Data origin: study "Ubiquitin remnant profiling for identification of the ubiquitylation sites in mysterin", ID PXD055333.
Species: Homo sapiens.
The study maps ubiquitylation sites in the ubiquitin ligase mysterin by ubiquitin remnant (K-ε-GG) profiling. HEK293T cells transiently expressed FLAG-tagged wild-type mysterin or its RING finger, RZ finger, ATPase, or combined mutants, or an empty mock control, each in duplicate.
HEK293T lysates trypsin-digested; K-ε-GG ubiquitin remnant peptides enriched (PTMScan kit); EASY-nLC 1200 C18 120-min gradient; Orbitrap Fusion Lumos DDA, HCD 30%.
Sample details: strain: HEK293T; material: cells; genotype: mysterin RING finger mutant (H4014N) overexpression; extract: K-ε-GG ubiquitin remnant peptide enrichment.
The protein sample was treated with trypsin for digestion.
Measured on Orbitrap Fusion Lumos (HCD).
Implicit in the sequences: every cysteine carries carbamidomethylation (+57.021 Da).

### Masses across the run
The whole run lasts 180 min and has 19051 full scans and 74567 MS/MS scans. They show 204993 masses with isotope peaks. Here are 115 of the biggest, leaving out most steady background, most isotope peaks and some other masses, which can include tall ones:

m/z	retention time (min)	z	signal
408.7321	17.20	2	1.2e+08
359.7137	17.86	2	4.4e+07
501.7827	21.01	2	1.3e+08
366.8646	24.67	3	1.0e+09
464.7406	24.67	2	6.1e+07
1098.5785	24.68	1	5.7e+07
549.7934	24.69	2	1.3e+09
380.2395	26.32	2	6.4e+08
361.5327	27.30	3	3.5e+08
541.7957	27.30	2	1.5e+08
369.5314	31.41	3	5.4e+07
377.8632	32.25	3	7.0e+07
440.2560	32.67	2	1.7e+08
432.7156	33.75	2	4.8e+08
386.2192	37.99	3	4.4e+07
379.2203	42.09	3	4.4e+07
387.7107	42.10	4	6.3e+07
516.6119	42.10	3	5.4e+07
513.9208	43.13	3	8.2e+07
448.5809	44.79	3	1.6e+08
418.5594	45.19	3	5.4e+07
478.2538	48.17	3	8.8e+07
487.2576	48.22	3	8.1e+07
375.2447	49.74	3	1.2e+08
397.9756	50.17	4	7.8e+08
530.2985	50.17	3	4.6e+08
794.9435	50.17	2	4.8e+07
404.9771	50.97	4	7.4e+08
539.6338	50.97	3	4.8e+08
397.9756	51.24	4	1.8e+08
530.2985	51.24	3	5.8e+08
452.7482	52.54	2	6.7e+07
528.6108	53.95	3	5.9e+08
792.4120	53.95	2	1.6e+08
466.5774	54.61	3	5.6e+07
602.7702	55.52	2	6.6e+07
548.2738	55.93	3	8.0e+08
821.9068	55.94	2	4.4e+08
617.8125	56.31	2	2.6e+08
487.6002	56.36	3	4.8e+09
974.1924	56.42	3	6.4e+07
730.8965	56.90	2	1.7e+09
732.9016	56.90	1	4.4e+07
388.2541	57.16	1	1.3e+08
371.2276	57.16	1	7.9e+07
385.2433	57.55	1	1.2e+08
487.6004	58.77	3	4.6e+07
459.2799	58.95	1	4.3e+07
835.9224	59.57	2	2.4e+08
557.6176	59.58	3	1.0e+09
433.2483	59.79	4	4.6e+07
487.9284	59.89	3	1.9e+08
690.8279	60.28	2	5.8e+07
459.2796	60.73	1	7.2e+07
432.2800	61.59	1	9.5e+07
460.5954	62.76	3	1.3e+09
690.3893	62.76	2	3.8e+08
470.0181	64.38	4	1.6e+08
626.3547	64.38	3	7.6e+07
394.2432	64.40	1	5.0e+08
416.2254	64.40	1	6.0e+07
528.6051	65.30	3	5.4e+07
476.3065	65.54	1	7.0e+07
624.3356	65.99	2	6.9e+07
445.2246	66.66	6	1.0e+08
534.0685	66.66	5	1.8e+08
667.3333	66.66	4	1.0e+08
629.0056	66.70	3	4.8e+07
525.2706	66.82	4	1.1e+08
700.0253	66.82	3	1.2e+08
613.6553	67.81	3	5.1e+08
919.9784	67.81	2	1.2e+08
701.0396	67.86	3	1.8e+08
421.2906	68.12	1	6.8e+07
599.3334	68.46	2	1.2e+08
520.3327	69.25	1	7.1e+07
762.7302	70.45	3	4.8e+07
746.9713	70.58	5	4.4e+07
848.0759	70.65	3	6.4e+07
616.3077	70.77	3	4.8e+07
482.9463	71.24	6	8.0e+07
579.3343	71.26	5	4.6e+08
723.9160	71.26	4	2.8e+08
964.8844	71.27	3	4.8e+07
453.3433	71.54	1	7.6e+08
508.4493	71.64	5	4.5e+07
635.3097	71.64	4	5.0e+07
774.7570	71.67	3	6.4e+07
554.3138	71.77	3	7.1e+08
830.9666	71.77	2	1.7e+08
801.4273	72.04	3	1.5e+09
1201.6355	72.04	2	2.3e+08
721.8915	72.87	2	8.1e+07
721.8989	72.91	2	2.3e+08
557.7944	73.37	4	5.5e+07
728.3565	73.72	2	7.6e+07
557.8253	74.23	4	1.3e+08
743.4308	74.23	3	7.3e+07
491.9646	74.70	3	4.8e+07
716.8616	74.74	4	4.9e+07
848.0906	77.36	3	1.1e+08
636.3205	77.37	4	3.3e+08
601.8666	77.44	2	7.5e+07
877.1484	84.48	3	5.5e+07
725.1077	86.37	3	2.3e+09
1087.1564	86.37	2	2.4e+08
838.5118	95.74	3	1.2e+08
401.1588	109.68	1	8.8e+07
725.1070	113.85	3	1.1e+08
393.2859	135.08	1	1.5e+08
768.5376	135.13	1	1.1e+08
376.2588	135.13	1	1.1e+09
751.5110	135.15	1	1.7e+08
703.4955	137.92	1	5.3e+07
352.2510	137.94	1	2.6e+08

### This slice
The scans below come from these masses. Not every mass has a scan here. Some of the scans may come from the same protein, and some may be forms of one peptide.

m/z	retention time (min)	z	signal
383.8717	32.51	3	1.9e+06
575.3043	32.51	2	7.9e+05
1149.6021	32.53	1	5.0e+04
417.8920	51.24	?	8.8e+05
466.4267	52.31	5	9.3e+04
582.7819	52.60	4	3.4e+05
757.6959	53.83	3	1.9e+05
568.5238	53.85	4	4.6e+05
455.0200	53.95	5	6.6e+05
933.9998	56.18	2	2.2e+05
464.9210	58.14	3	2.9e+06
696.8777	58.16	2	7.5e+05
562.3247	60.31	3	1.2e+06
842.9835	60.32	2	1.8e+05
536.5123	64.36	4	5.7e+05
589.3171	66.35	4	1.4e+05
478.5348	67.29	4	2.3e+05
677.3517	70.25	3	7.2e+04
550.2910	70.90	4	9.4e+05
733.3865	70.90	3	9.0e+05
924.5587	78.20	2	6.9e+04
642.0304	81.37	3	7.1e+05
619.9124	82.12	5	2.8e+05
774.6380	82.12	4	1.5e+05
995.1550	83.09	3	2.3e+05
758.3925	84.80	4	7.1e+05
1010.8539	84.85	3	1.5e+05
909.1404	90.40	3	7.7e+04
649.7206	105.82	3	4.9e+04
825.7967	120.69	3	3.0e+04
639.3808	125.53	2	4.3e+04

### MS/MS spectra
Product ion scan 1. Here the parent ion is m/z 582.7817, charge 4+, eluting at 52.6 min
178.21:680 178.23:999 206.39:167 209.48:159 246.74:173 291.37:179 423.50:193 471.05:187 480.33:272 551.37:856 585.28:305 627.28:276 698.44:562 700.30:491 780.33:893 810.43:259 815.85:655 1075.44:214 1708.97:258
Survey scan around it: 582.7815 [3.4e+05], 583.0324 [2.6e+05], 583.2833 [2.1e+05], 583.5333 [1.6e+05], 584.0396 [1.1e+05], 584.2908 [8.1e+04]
Explained peaks:
480.33  b4
551.37  b5
585.28  y9²⁺
627.28  y5
698.44  b6
700.30  y11²⁺
780.33  y12²⁺
815.85  y13²⁺
Match: RPLLAFACDDKDGK(+114.04)YDSSR
Estimated probability: 0.45
Also possible: RPLLAFACDDK(+114.04)DGKYDSSR (0.45)
Protein: THO complex subunit 3 (THOC3, Q96J01)

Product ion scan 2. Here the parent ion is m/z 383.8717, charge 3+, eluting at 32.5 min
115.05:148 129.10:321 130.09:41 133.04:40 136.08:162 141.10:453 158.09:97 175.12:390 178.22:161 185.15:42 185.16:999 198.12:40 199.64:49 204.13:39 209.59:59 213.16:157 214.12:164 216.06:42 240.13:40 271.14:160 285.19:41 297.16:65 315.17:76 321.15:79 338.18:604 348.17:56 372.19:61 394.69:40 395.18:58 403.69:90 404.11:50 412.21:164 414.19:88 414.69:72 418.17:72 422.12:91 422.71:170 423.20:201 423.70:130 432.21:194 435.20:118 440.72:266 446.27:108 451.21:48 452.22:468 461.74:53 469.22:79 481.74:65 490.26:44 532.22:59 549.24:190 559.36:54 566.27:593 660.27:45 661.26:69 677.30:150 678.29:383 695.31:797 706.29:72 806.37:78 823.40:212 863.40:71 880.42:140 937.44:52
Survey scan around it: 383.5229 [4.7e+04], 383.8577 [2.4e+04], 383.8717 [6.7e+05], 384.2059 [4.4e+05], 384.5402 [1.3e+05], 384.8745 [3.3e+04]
Explained peaks:
136.08  imm Y
158.09  y1-NH3
175.12  y1
185.16  a2
213.16  b2
321.15  y2-NH3
338.18  y2
372.19  int K(+114.04)E
435.20  y3-NH3
452.22  y3
469.22  y6²⁺
549.24  y4-NH3
566.27  y4
677.30  y5-H2O
678.29  y5-NH3
695.31  y5
937.44  y6
Match: LVK(+114.04)ENNYR
Estimated probability: 0.99
Protein: THO complex subunit 3 (THOC3, Q96J01)

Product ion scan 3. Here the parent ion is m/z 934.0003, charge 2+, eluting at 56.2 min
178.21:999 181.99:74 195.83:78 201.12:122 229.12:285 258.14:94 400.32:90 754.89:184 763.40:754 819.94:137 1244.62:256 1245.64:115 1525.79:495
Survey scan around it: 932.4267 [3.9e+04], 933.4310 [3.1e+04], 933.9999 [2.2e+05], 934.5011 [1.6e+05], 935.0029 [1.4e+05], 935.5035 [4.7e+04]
Explained peaks:
201.12  a2
229.12  b2
258.14  y2-NH3
754.89  y12-NH3²⁺
763.40  y12²⁺
819.94  y13²⁺
1244.62  y9
1525.79  y12
Match: EVLPALENNK(+114.04)EQIQK
Estimated probability: 0.60
Protein: Prefoldin subunit 2 (PFDN2, Q9UHV9), if the peptide is right

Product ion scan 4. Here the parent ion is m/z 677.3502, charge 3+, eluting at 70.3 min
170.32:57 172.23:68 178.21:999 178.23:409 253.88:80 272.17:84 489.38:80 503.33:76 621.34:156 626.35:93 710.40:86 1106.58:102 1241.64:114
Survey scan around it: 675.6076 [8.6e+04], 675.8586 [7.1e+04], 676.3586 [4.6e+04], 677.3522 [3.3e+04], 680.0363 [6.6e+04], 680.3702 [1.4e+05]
Explained peaks:
272.17  y2
621.34  y10²⁺
626.35  y6
1241.64  y10
Match: EPATINYPFEK(+114.04)GPLSPR
Estimated probability: 0.60
Protein: NADH dehydrogenase [ubiquinone] iron-sulfur protein 8, mitochondrial (NDUFS8, O00217), if the peptide is right

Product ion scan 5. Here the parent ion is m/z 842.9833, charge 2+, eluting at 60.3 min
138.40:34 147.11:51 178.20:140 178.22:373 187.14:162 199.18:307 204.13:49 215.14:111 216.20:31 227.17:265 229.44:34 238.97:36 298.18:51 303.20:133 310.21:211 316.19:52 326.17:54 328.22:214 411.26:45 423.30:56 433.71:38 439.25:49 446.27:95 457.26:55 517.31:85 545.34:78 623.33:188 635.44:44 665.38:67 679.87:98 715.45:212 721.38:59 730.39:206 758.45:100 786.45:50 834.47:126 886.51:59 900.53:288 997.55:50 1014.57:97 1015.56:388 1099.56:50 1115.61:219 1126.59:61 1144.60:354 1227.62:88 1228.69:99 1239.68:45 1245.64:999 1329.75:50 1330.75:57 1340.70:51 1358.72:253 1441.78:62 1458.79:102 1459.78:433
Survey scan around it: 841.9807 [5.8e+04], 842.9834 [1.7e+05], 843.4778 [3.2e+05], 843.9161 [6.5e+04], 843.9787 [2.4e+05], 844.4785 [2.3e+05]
Explained peaks:
147.11  y1
199.18  a2
204.13  y2
227.17  b2
316.19  int TLT
328.22  a3
439.25  b4-H2O
446.27  y3
457.26  b4
517.31  y4
665.38  y11²⁺
721.38  y12-NH3²⁺
758.45  y6
786.45  y13²⁺
834.47  precursor-NH3²⁺
886.51  y7
997.55  y8-NH3
1014.57  y8
1115.61  y9
1228.69  y10
1239.68  b11
1329.75  y11
1330.75  y11 M+1
1458.79  y12
Match: IIETLTQQLQAK(+114.04)GK
Estimated probability: 0.98
Protein: Prefoldin subunit 2 (PFDN2, Q9UHV9)

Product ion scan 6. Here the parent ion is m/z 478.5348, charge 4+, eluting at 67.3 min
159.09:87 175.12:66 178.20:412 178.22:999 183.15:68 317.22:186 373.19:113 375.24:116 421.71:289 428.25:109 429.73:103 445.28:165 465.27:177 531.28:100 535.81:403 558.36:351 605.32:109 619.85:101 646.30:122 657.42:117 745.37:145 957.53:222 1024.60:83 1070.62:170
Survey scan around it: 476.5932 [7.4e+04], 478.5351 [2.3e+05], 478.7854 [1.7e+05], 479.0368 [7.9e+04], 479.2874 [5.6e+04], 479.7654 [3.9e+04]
Explained peaks:
317.22  y3
373.19  b5²⁺
428.25  y4-NH3
429.73  b6²⁺
445.28  y4
535.81  b8²⁺
558.36  y5
657.42  y6
745.37  b5
957.53  b7
1070.62  b8
Match: LK(+114.04)DHHLVIPSVLQGLK
Estimated probability: 0.99
Protein: MMS19 nucleotide excision repair protein homolog (MMS19, Q96T76)

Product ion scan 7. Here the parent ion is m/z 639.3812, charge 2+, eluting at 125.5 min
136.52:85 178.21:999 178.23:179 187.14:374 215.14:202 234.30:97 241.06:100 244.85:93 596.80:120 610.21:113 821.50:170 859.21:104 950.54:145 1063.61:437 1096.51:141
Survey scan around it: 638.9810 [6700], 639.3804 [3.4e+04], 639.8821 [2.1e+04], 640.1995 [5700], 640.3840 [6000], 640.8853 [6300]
Explained peaks:
187.14  a2
215.14  b2
821.50  y7
950.54  y8
1063.61  y9
Match: TILEMLLGFLK
Estimated probability: 0.90
Protein: MMS19 nucleotide excision repair protein homolog (MMS19, Q96T76)

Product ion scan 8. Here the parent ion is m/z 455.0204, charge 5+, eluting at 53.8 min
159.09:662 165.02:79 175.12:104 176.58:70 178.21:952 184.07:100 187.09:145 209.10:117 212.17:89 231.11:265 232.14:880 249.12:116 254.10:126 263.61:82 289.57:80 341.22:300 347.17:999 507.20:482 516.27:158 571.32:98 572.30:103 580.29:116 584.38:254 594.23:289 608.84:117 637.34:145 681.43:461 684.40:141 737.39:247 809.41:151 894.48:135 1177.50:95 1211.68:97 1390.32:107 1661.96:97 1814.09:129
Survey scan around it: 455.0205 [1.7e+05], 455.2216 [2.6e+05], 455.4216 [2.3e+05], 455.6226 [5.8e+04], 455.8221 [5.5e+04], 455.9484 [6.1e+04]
Explained peaks:
159.09  imm W
175.12  y1
209.10  int AH
232.14  y2
249.12  a2
254.10  y4²⁺
347.17  y3
507.20  y4
580.29  b5-H2O
594.23  y5
737.39  b13-H2O²⁺
Match: EFLAHSAK(+114.04)VHSVAWSCDGR
Estimated probability: 0.90
Protein: THO complex subunit 3 (THOC3, Q96J01)

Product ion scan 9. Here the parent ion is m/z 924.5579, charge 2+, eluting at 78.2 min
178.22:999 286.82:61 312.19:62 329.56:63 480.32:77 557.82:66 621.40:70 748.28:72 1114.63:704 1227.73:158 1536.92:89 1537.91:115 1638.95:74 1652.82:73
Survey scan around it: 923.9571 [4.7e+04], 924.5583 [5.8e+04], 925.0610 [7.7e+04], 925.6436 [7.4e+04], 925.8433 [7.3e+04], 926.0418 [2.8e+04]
Explained peaks:
312.19  b3
557.82  y8²⁺
621.40  b6
1114.63  y8
1227.73  y9
1536.92  y12
Match: LPTPVLLPYK(+114.04)PQVIR
Estimated probability: 0.60
Protein: MMS19 nucleotide excision repair protein homolog (MMS19, Q96T76), if the peptide is right

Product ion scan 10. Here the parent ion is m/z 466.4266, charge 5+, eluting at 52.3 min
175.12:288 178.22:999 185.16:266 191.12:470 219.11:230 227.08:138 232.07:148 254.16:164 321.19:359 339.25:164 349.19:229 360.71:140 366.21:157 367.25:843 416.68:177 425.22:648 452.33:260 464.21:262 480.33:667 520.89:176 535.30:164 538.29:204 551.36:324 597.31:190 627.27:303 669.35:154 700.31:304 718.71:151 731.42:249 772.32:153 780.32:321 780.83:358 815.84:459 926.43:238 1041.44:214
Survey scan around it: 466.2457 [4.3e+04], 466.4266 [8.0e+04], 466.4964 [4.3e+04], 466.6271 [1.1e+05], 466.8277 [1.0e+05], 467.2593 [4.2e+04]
Explained peaks:
175.12  y1
191.12  int AF-CO
219.11  int AF
232.07  int AC
254.16  b2
339.25  a3
349.19  y3
367.25  b3
452.33  a4
464.21  y4
480.33  b4
551.36  b5
627.27  y5
700.31  y11²⁺
780.32  y12²⁺
780.83  y12²⁺ M+1
815.84  y13²⁺
926.43  y7
1041.44  y8
Match: RPLLAFACDDKDGK(+114.04)YDSSR
Estimated probability: 0.98
Protein: THO complex subunit 3 (THOC3, Q96J01)

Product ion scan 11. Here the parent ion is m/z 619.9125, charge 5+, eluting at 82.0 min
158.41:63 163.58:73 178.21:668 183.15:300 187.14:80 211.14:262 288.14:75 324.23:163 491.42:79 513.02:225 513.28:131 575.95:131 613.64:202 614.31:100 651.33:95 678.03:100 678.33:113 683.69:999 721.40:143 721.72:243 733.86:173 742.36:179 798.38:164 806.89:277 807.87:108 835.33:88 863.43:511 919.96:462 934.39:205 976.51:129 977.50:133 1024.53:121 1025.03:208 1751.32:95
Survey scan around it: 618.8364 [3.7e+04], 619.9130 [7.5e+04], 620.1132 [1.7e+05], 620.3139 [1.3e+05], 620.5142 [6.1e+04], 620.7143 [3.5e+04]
Explained peaks:
183.15  int LP-CO
211.14  int LP
324.23  int LPL
575.95  y13³⁺
613.64  y14³⁺
651.33  y15³⁺
678.33  y10²⁺
683.69  y16³⁺
721.40  y17³⁺
733.86  y11-NH3²⁺
742.36  y11²⁺
798.38  y12-NH3²⁺
806.89  y12²⁺
835.33  b8
863.43  y13²⁺
919.96  y14²⁺
934.39  b9
976.51  y15²⁺
1025.03  y16²⁺
Match: ACDSVTSNVLPLLLEQFHK(+114.04)HSQSSQR
Estimated probability: 0.90
Protein: MMS19 nucleotide excision repair protein homolog (MMS19, Q96T76)

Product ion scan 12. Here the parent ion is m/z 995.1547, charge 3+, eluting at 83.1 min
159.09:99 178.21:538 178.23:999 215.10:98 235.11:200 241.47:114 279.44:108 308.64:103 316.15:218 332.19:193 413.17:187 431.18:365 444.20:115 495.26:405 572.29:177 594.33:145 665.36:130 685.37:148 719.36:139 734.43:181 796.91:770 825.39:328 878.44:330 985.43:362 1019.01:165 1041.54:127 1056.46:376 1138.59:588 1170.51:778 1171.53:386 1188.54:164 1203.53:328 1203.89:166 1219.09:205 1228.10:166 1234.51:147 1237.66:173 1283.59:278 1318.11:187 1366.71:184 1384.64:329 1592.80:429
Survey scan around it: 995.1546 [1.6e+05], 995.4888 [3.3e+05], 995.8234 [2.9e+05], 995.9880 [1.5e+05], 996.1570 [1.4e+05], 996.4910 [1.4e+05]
Explained peaks:
215.10  b2
316.15  int SEV
332.19  y3
413.17  b4-H2O
431.18  b4
495.26  y4
594.33  y5
665.36  y6
825.39  y7
985.43  y8
1056.46  y9
1138.59  b10-H2O
1170.51  y10
1219.09  y21-NH3²⁺
1283.59  y11
1318.11  b23-NH3²⁺
1384.64  y12
Match: VDSEVLSAK(+114.04)LDSLQTLNACCAVYGQK
Estimated probability: 0.90
Protein: MMS19 nucleotide excision repair protein homolog (MMS19, Q96T76)

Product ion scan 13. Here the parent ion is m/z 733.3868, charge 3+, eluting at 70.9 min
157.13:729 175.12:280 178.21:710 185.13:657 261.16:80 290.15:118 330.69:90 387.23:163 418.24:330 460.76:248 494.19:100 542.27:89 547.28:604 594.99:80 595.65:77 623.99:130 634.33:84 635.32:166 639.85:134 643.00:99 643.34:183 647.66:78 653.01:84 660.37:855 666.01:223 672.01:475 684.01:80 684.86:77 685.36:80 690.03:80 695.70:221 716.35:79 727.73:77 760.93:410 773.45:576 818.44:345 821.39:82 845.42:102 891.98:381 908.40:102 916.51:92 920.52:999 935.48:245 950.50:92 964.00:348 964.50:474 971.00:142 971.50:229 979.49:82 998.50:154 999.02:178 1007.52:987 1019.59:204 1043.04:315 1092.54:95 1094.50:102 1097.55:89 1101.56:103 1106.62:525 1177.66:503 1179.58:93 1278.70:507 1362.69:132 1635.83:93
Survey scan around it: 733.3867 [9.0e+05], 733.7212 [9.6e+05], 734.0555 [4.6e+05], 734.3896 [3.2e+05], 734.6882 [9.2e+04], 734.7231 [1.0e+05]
Explained peaks:
157.13  a2
175.12  y1
185.13  b2
261.16  int FL
290.15  y2
330.69  y5²⁺
387.23  y6²⁺
418.24  y3
460.76  y7²⁺
547.28  y4
639.85  y11²⁺
643.00  y16³⁺
643.34  y5-NH3
660.37  y5
672.01  y17³⁺
760.93  y12²⁺
773.45  y6
818.44  y13²⁺
891.98  y14²⁺
920.52  y7
935.48  y15²⁺
964.00  y16²⁺
964.50  y16²⁺ M+1
998.50  y17-H2O²⁺
999.02  y17-NH3²⁺
1007.52  y17²⁺
1019.59  y8
1043.04  y18²⁺
1092.54  b10
1106.62  y9
1177.66  y10
1179.58  b11
1278.70  y11
Match: LASGSFDK(+114.04)TASVFLLEKDR
Estimated probability: 0.99
Protein: THO complex subunit 3 (THOC3, Q96J01)

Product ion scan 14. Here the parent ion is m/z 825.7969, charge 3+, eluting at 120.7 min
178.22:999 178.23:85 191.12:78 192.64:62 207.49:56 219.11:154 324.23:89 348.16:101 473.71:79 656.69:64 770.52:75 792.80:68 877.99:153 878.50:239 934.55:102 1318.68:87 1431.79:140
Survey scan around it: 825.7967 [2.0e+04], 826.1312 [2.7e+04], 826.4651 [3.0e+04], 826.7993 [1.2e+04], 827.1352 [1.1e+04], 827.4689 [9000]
Explained peaks:
191.12  a2
219.11  b2
324.23  int LLP
348.16  b3
877.99  y15²⁺
878.50  y15²⁺ M+1
934.55  y16²⁺
1318.68  y11
1431.79  y12
Match: FAEFLLPLLIEK(+114.04)VDSEVLSAK
Estimated probability: 0.70
Also possible: FAEFLLPLLIEKVDSEVLSAK(+114.04) (0.15)
Protein: MMS19 nucleotide excision repair protein homolog (MMS19, Q96T76)

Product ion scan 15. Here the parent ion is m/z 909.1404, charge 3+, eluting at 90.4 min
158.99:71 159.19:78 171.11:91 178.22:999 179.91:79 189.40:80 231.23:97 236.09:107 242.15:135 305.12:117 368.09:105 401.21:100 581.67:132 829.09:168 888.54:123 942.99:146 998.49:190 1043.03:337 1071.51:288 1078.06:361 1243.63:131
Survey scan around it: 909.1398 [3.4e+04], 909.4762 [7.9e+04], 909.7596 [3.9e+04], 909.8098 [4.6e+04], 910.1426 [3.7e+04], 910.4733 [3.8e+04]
Explained peaks:
171.11  b2
242.15  b3
401.21  int ASK(+114.04)
888.54  y8
998.49  y17-NH3²⁺
1078.06  y19²⁺
Match: GLASK(+114.04)AAELEMELNEHSLVIDTLK
Estimated probability: 0.60
Protein: Prefoldin subunit 2 (PFDN2, Q9UHV9), if the peptide is right

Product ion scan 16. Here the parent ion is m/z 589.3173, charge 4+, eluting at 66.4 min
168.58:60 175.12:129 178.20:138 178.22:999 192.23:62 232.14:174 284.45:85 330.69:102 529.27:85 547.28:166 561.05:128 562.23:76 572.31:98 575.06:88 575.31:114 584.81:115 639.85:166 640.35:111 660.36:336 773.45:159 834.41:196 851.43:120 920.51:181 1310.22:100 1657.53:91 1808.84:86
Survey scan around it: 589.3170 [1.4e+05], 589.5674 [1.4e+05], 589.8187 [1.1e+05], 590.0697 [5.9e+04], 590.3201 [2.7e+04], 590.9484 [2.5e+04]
Relative to scan 13, the neutral mass is about 156.10 Da heavier. Recurring here: scan 13's y1, y4, y5, y5²⁺, y6, y7 and y11²⁺.
Explained peaks:
175.12  y1
330.69  y5²⁺
529.27  y4-H2O
547.28  y4
572.31  b6
584.81  precursor-H2O⁴⁺
639.85  y11²⁺
660.36  y5
773.45  y6
834.41  b8
920.51  y7
Match: RLASGSFDK(+114.04)TASVFLLEKDR
Estimated probability: 0.90
Protein: THO complex subunit 3 (THOC3, Q96J01)

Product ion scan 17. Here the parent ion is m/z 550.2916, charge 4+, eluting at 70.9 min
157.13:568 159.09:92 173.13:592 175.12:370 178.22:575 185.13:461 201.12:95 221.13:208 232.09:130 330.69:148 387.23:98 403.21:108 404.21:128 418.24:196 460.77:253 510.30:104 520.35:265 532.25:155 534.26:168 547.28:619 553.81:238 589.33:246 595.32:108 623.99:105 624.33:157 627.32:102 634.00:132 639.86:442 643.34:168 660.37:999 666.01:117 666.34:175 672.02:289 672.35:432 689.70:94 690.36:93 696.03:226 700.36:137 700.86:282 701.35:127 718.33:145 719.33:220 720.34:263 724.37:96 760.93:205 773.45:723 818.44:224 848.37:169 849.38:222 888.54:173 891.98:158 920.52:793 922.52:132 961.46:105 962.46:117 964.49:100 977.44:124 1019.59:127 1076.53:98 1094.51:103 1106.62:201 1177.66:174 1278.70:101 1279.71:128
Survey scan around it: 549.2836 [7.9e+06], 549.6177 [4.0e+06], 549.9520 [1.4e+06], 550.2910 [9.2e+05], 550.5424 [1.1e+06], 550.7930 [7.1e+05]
The same neutral mass as scan 13, in a different charge state and at about the same time. Recurring here: that scan's y9, y10, y11, y11²⁺, y12²⁺, y13²⁺, y14²⁺ and y17³⁺.
Explained peaks:
157.13  a2
175.12  y1
185.13  b2
232.09  int SGS
330.69  y5²⁺
387.23  y6²⁺
418.24  y3
460.77  y7²⁺
510.30  y8²⁺
547.28  y4
553.81  y9²⁺
589.33  y10²⁺
623.99  y15³⁺
624.33  y15³⁺ M+1
639.86  y11²⁺
643.34  y5-NH3
660.37  y5
672.02  y17³⁺
672.35  y17³⁺ M+1
760.93  y12²⁺
773.45  y6
818.44  y13²⁺
891.98  y14²⁺
920.52  y7
1019.59  y8
1106.62  y9
1177.66  y10
1278.70  y11
1279.71  y11 M+1
Match: LASGSFDK(+114.04)TASVFLLEKDR
Estimated probability: 0.99
Protein: THO complex subunit 3 (THOC3, Q96J01)

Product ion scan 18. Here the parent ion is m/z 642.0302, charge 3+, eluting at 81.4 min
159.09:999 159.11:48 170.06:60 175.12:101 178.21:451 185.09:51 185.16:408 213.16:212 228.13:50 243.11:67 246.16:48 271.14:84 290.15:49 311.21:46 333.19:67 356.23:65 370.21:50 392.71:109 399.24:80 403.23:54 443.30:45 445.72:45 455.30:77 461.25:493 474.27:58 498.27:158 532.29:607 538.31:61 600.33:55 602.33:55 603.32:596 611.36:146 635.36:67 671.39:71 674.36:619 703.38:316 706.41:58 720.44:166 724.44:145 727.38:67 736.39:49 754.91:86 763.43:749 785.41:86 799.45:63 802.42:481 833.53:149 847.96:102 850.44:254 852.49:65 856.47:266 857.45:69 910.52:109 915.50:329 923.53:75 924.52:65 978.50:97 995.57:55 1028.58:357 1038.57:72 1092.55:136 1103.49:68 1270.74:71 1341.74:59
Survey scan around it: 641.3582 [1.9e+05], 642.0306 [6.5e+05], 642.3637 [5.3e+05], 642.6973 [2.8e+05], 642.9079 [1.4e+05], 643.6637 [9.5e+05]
Explained peaks:
159.09  imm W
175.12  y1
185.09  int PS
185.16  a2
213.16  b2
246.16  y2
271.14  int QAA
333.19  y3
356.23  int K(+114.04)L
392.71  y9-H2O²⁺
399.24  b3
461.25  y5
498.27  int PSAK(+114.04)
532.29  y6
603.32  y7
611.36  int PSAK(+114.04)L
671.39  y13²⁺
674.36  y8
724.44  int PSAK(+114.04)LL
754.91  y15-NH3²⁺
763.43  y15²⁺
802.42  y9
847.96  y16-NH3²⁺
856.47  y16²⁺
915.50  y10
1028.58  y11
Match: LVWPSAK(+114.04)LLQAAAGASAR
Estimated probability: 0.99
Protein: MMS19 nucleotide excision repair protein homolog (MMS19, Q96T76)

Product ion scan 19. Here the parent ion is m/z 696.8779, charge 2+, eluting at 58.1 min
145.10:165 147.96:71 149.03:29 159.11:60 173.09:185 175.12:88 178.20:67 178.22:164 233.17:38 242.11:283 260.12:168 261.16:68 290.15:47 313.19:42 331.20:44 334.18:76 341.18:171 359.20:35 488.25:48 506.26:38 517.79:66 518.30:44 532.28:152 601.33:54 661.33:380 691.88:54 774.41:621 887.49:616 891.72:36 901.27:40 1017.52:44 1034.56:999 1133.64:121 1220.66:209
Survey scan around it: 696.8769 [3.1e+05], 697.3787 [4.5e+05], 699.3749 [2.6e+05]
Explained peaks:
145.10  a2
173.09  b2
175.12  y1
242.11  b3-H2O
260.12  b3
290.15  y2
331.20  a4
334.18  int SVF
341.18  b4-H2O
359.20  b4
488.25  b5-H2O
506.26  b5
517.79  y7²⁺
532.28  y3
601.33  b6-H2O
661.33  y4
774.41  y5
887.49  y6
1017.52  y7-NH3
1034.56  y7
1133.64  y8
1220.66  y9
Match: TASVFLLEK(+114.04)DR
Estimated probability: 0.99
Protein: THO complex subunit 3 (THOC3, Q96J01)

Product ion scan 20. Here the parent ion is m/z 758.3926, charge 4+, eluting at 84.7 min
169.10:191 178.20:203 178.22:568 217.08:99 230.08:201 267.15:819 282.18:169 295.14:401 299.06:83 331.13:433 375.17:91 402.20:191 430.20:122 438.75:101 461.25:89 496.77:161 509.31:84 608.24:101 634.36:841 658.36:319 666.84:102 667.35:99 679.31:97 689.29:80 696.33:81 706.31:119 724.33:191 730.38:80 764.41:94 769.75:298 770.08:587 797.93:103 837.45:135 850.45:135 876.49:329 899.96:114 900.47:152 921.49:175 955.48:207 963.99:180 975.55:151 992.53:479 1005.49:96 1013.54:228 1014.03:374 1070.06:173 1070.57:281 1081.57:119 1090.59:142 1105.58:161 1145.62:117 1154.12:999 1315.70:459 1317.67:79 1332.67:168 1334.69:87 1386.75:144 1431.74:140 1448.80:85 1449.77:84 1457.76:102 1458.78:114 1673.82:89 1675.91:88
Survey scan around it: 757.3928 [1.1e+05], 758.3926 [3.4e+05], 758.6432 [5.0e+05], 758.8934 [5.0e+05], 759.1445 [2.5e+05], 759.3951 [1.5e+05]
Explained peaks:
169.10  int PA
217.08  int TD
230.08  int DN
267.15  a2
282.18  int PAL
295.14  b2
331.13  int TDN
375.17  int PNY
430.20  int TDNV
438.75  y6²⁺
509.31  int PALVQ
608.24  b5-NH3
634.36  y5
658.36  y10²⁺
696.33  a6
706.31  b6-H2O
724.33  b6
769.75  y20³⁺
770.08  y20³⁺ M+1
797.93  y13²⁺
876.49  y6
899.96  y15²⁺
955.48  y16-NH3²⁺
963.99  y16²⁺
975.55  y7
1005.49  b9
1013.54  y17²⁺
1014.03  y17²⁺ M+1
1070.06  y18²⁺
1090.59  y8
1105.58  y19²⁺
1145.62  y20-NH3²⁺
1154.12  y20²⁺
1315.70  y10
1386.75  y11
1457.76  y12
1458.78  y12 M+1
Match: FFTDNVPALVQGFHAAPQDVK(+114.04)PNYLK
Estimated probability: 0.99
Protein: MMS19 nucleotide excision repair protein homolog (MMS19, Q96T76)

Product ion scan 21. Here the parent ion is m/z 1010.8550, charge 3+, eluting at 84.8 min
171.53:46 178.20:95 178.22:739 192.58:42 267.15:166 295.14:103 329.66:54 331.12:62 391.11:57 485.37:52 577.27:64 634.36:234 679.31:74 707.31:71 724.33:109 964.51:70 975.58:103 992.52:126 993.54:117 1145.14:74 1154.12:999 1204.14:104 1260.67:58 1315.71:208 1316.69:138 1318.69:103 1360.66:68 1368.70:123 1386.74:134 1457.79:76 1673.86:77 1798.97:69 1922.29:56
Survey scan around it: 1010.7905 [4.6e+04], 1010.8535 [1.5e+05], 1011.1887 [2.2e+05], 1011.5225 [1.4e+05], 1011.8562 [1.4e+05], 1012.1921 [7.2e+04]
Same neutral mass as scan 20, at another charge and at about the same time. Recurring here: that scan's b2, b6, y5, y10, y11, y12 and y20²⁺.
Explained peaks:
267.15  a2
295.14  b2
331.12  int TDN
634.36  y5
724.33  b6
1154.12  y20²⁺
1260.67  y22²⁺
1315.71  y10
1368.70  y24²⁺
1386.74  y11
1457.79  y12
Match: FFTDNVPALVQGFHAAPQDVK(+114.04)PNYLK
Estimated probability: 0.90
Protein: MMS19 nucleotide excision repair protein homolog (MMS19, Q96T76)

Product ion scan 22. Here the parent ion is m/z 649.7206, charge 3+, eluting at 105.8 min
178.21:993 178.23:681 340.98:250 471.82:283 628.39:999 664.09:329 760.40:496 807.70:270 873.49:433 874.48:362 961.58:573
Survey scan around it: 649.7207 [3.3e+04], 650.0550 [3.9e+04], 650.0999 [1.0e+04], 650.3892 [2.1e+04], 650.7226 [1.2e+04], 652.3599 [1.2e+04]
Explained peaks:
628.39  precursor-CH4SO³⁺
760.40  b6
873.49  b7
961.58  y8
Match: RTILEM(+15.99)LLGFLKLQQK
Estimated probability: 0.60
Protein: MMS19 nucleotide excision repair protein homolog (MMS19, Q96T76), if the peptide is right

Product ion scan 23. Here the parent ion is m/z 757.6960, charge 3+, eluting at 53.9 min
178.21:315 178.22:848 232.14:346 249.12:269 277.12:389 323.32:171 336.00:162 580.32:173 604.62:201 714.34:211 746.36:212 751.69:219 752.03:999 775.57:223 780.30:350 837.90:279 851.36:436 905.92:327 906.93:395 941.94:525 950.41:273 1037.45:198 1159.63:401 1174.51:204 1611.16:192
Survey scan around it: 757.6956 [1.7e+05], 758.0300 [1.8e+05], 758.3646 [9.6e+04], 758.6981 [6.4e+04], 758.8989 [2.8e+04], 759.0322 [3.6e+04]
Explained peaks:
232.14  y2
249.12  a2
277.12  b2
751.69  precursor-H2O³⁺
905.92  y15²⁺
950.41  y8
1037.45  y9
1174.51  y10
Match: EFLAHSAK(+114.04)VHSVAWSCDGR
Estimated probability: 0.90
Protein: THO complex subunit 3 (THOC3, Q96J01)

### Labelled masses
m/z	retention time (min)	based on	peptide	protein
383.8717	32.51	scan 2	LVK(+114.04)ENNYR	THOC3
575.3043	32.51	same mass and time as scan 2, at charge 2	LVK(+114.04)ENNYR	THOC3
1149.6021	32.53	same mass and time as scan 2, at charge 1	LVK(+114.04)ENNYR	THOC3
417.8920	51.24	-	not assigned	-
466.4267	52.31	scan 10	RPLLAFACDDKDGK(+114.04)YDSSR	THOC3
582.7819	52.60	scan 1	RPLLAFACDDKDGK(+114.04)YDSSR (site uncertain)	THOC3
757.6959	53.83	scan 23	EFLAHSAK(+114.04)VHSVAWSCDGR	THOC3
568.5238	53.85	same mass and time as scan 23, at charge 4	EFLAHSAK(+114.04)VHSVAWSCDGR	THOC3
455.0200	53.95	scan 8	EFLAHSAK(+114.04)VHSVAWSCDGR	THOC3
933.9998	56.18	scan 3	EVLPALENNK(+114.04)EQIQK (uncertain)	PFDN2, if the peptide is right
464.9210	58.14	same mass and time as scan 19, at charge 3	TASVFLLEK(+114.04)DR	THOC3
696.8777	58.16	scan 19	TASVFLLEK(+114.04)DR	THOC3
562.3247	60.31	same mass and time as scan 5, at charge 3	IIETLTQQLQAK(+114.04)GK	PFDN2
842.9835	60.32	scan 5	IIETLTQQLQAK(+114.04)GK	PFDN2
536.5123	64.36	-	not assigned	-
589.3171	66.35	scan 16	RLASGSFDK(+114.04)TASVFLLEKDR	THOC3
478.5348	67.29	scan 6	LK(+114.04)DHHLVIPSVLQGLK	MMS19
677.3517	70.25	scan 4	EPATINYPFEK(+114.04)GPLSPR (uncertain)	NDUFS8, if the peptide is right
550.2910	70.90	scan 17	LASGSFDK(+114.04)TASVFLLEKDR	THOC3
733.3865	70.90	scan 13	LASGSFDK(+114.04)TASVFLLEKDR	THOC3
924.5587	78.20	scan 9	LPTPVLLPYK(+114.04)PQVIR (uncertain)	MMS19, if the peptide is right
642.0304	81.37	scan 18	LVWPSAK(+114.04)LLQAAAGASAR	MMS19
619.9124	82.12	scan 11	ACDSVTSNVLPLLLEQFHK(+114.04)HSQSSQR	MMS19
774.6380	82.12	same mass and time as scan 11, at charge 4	ACDSVTSNVLPLLLEQFHK(+114.04)HSQSSQR	MMS19
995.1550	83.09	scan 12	VDSEVLSAK(+114.04)LDSLQTLNACCAVYGQK	MMS19
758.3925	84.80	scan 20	FFTDNVPALVQGFHAAPQDVK(+114.04)PNYLK	MMS19
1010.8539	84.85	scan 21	FFTDNVPALVQGFHAAPQDVK(+114.04)PNYLK	MMS19
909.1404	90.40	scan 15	GLASK(+114.04)AAELEMELNEHSLVIDTLK (uncertain)	PFDN2, if the peptide is right
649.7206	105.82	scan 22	RTILEM(+15.99)LLGFLKLQQK (uncertain)	MMS19, if the peptide is right
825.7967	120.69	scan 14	FAEFLLPLLIEK(+114.04)VDSEVLSAK (site uncertain)	MMS19
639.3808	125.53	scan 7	TILEMLLGFLK	MMS19

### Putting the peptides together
- Scans 1, 2, 8, 10, 13, 16, 17, 19 and 23: 6 peptides of THO complex subunit 3 (THOC3, Q96J01). These scans cover residues 50-96 and 319-337 of its 351 residues.
- Scans 6, 7, 11, 12, 14, 18, 20 and 21: 7 peptides of MMS19 nucleotide excision repair protein homolog (MMS19, Q96T76). These scans cover residues 99-114, 255-292, 367-410, 412-422 and 868-893 of its 1030 residues. Scans 9 and 22 may belong here too.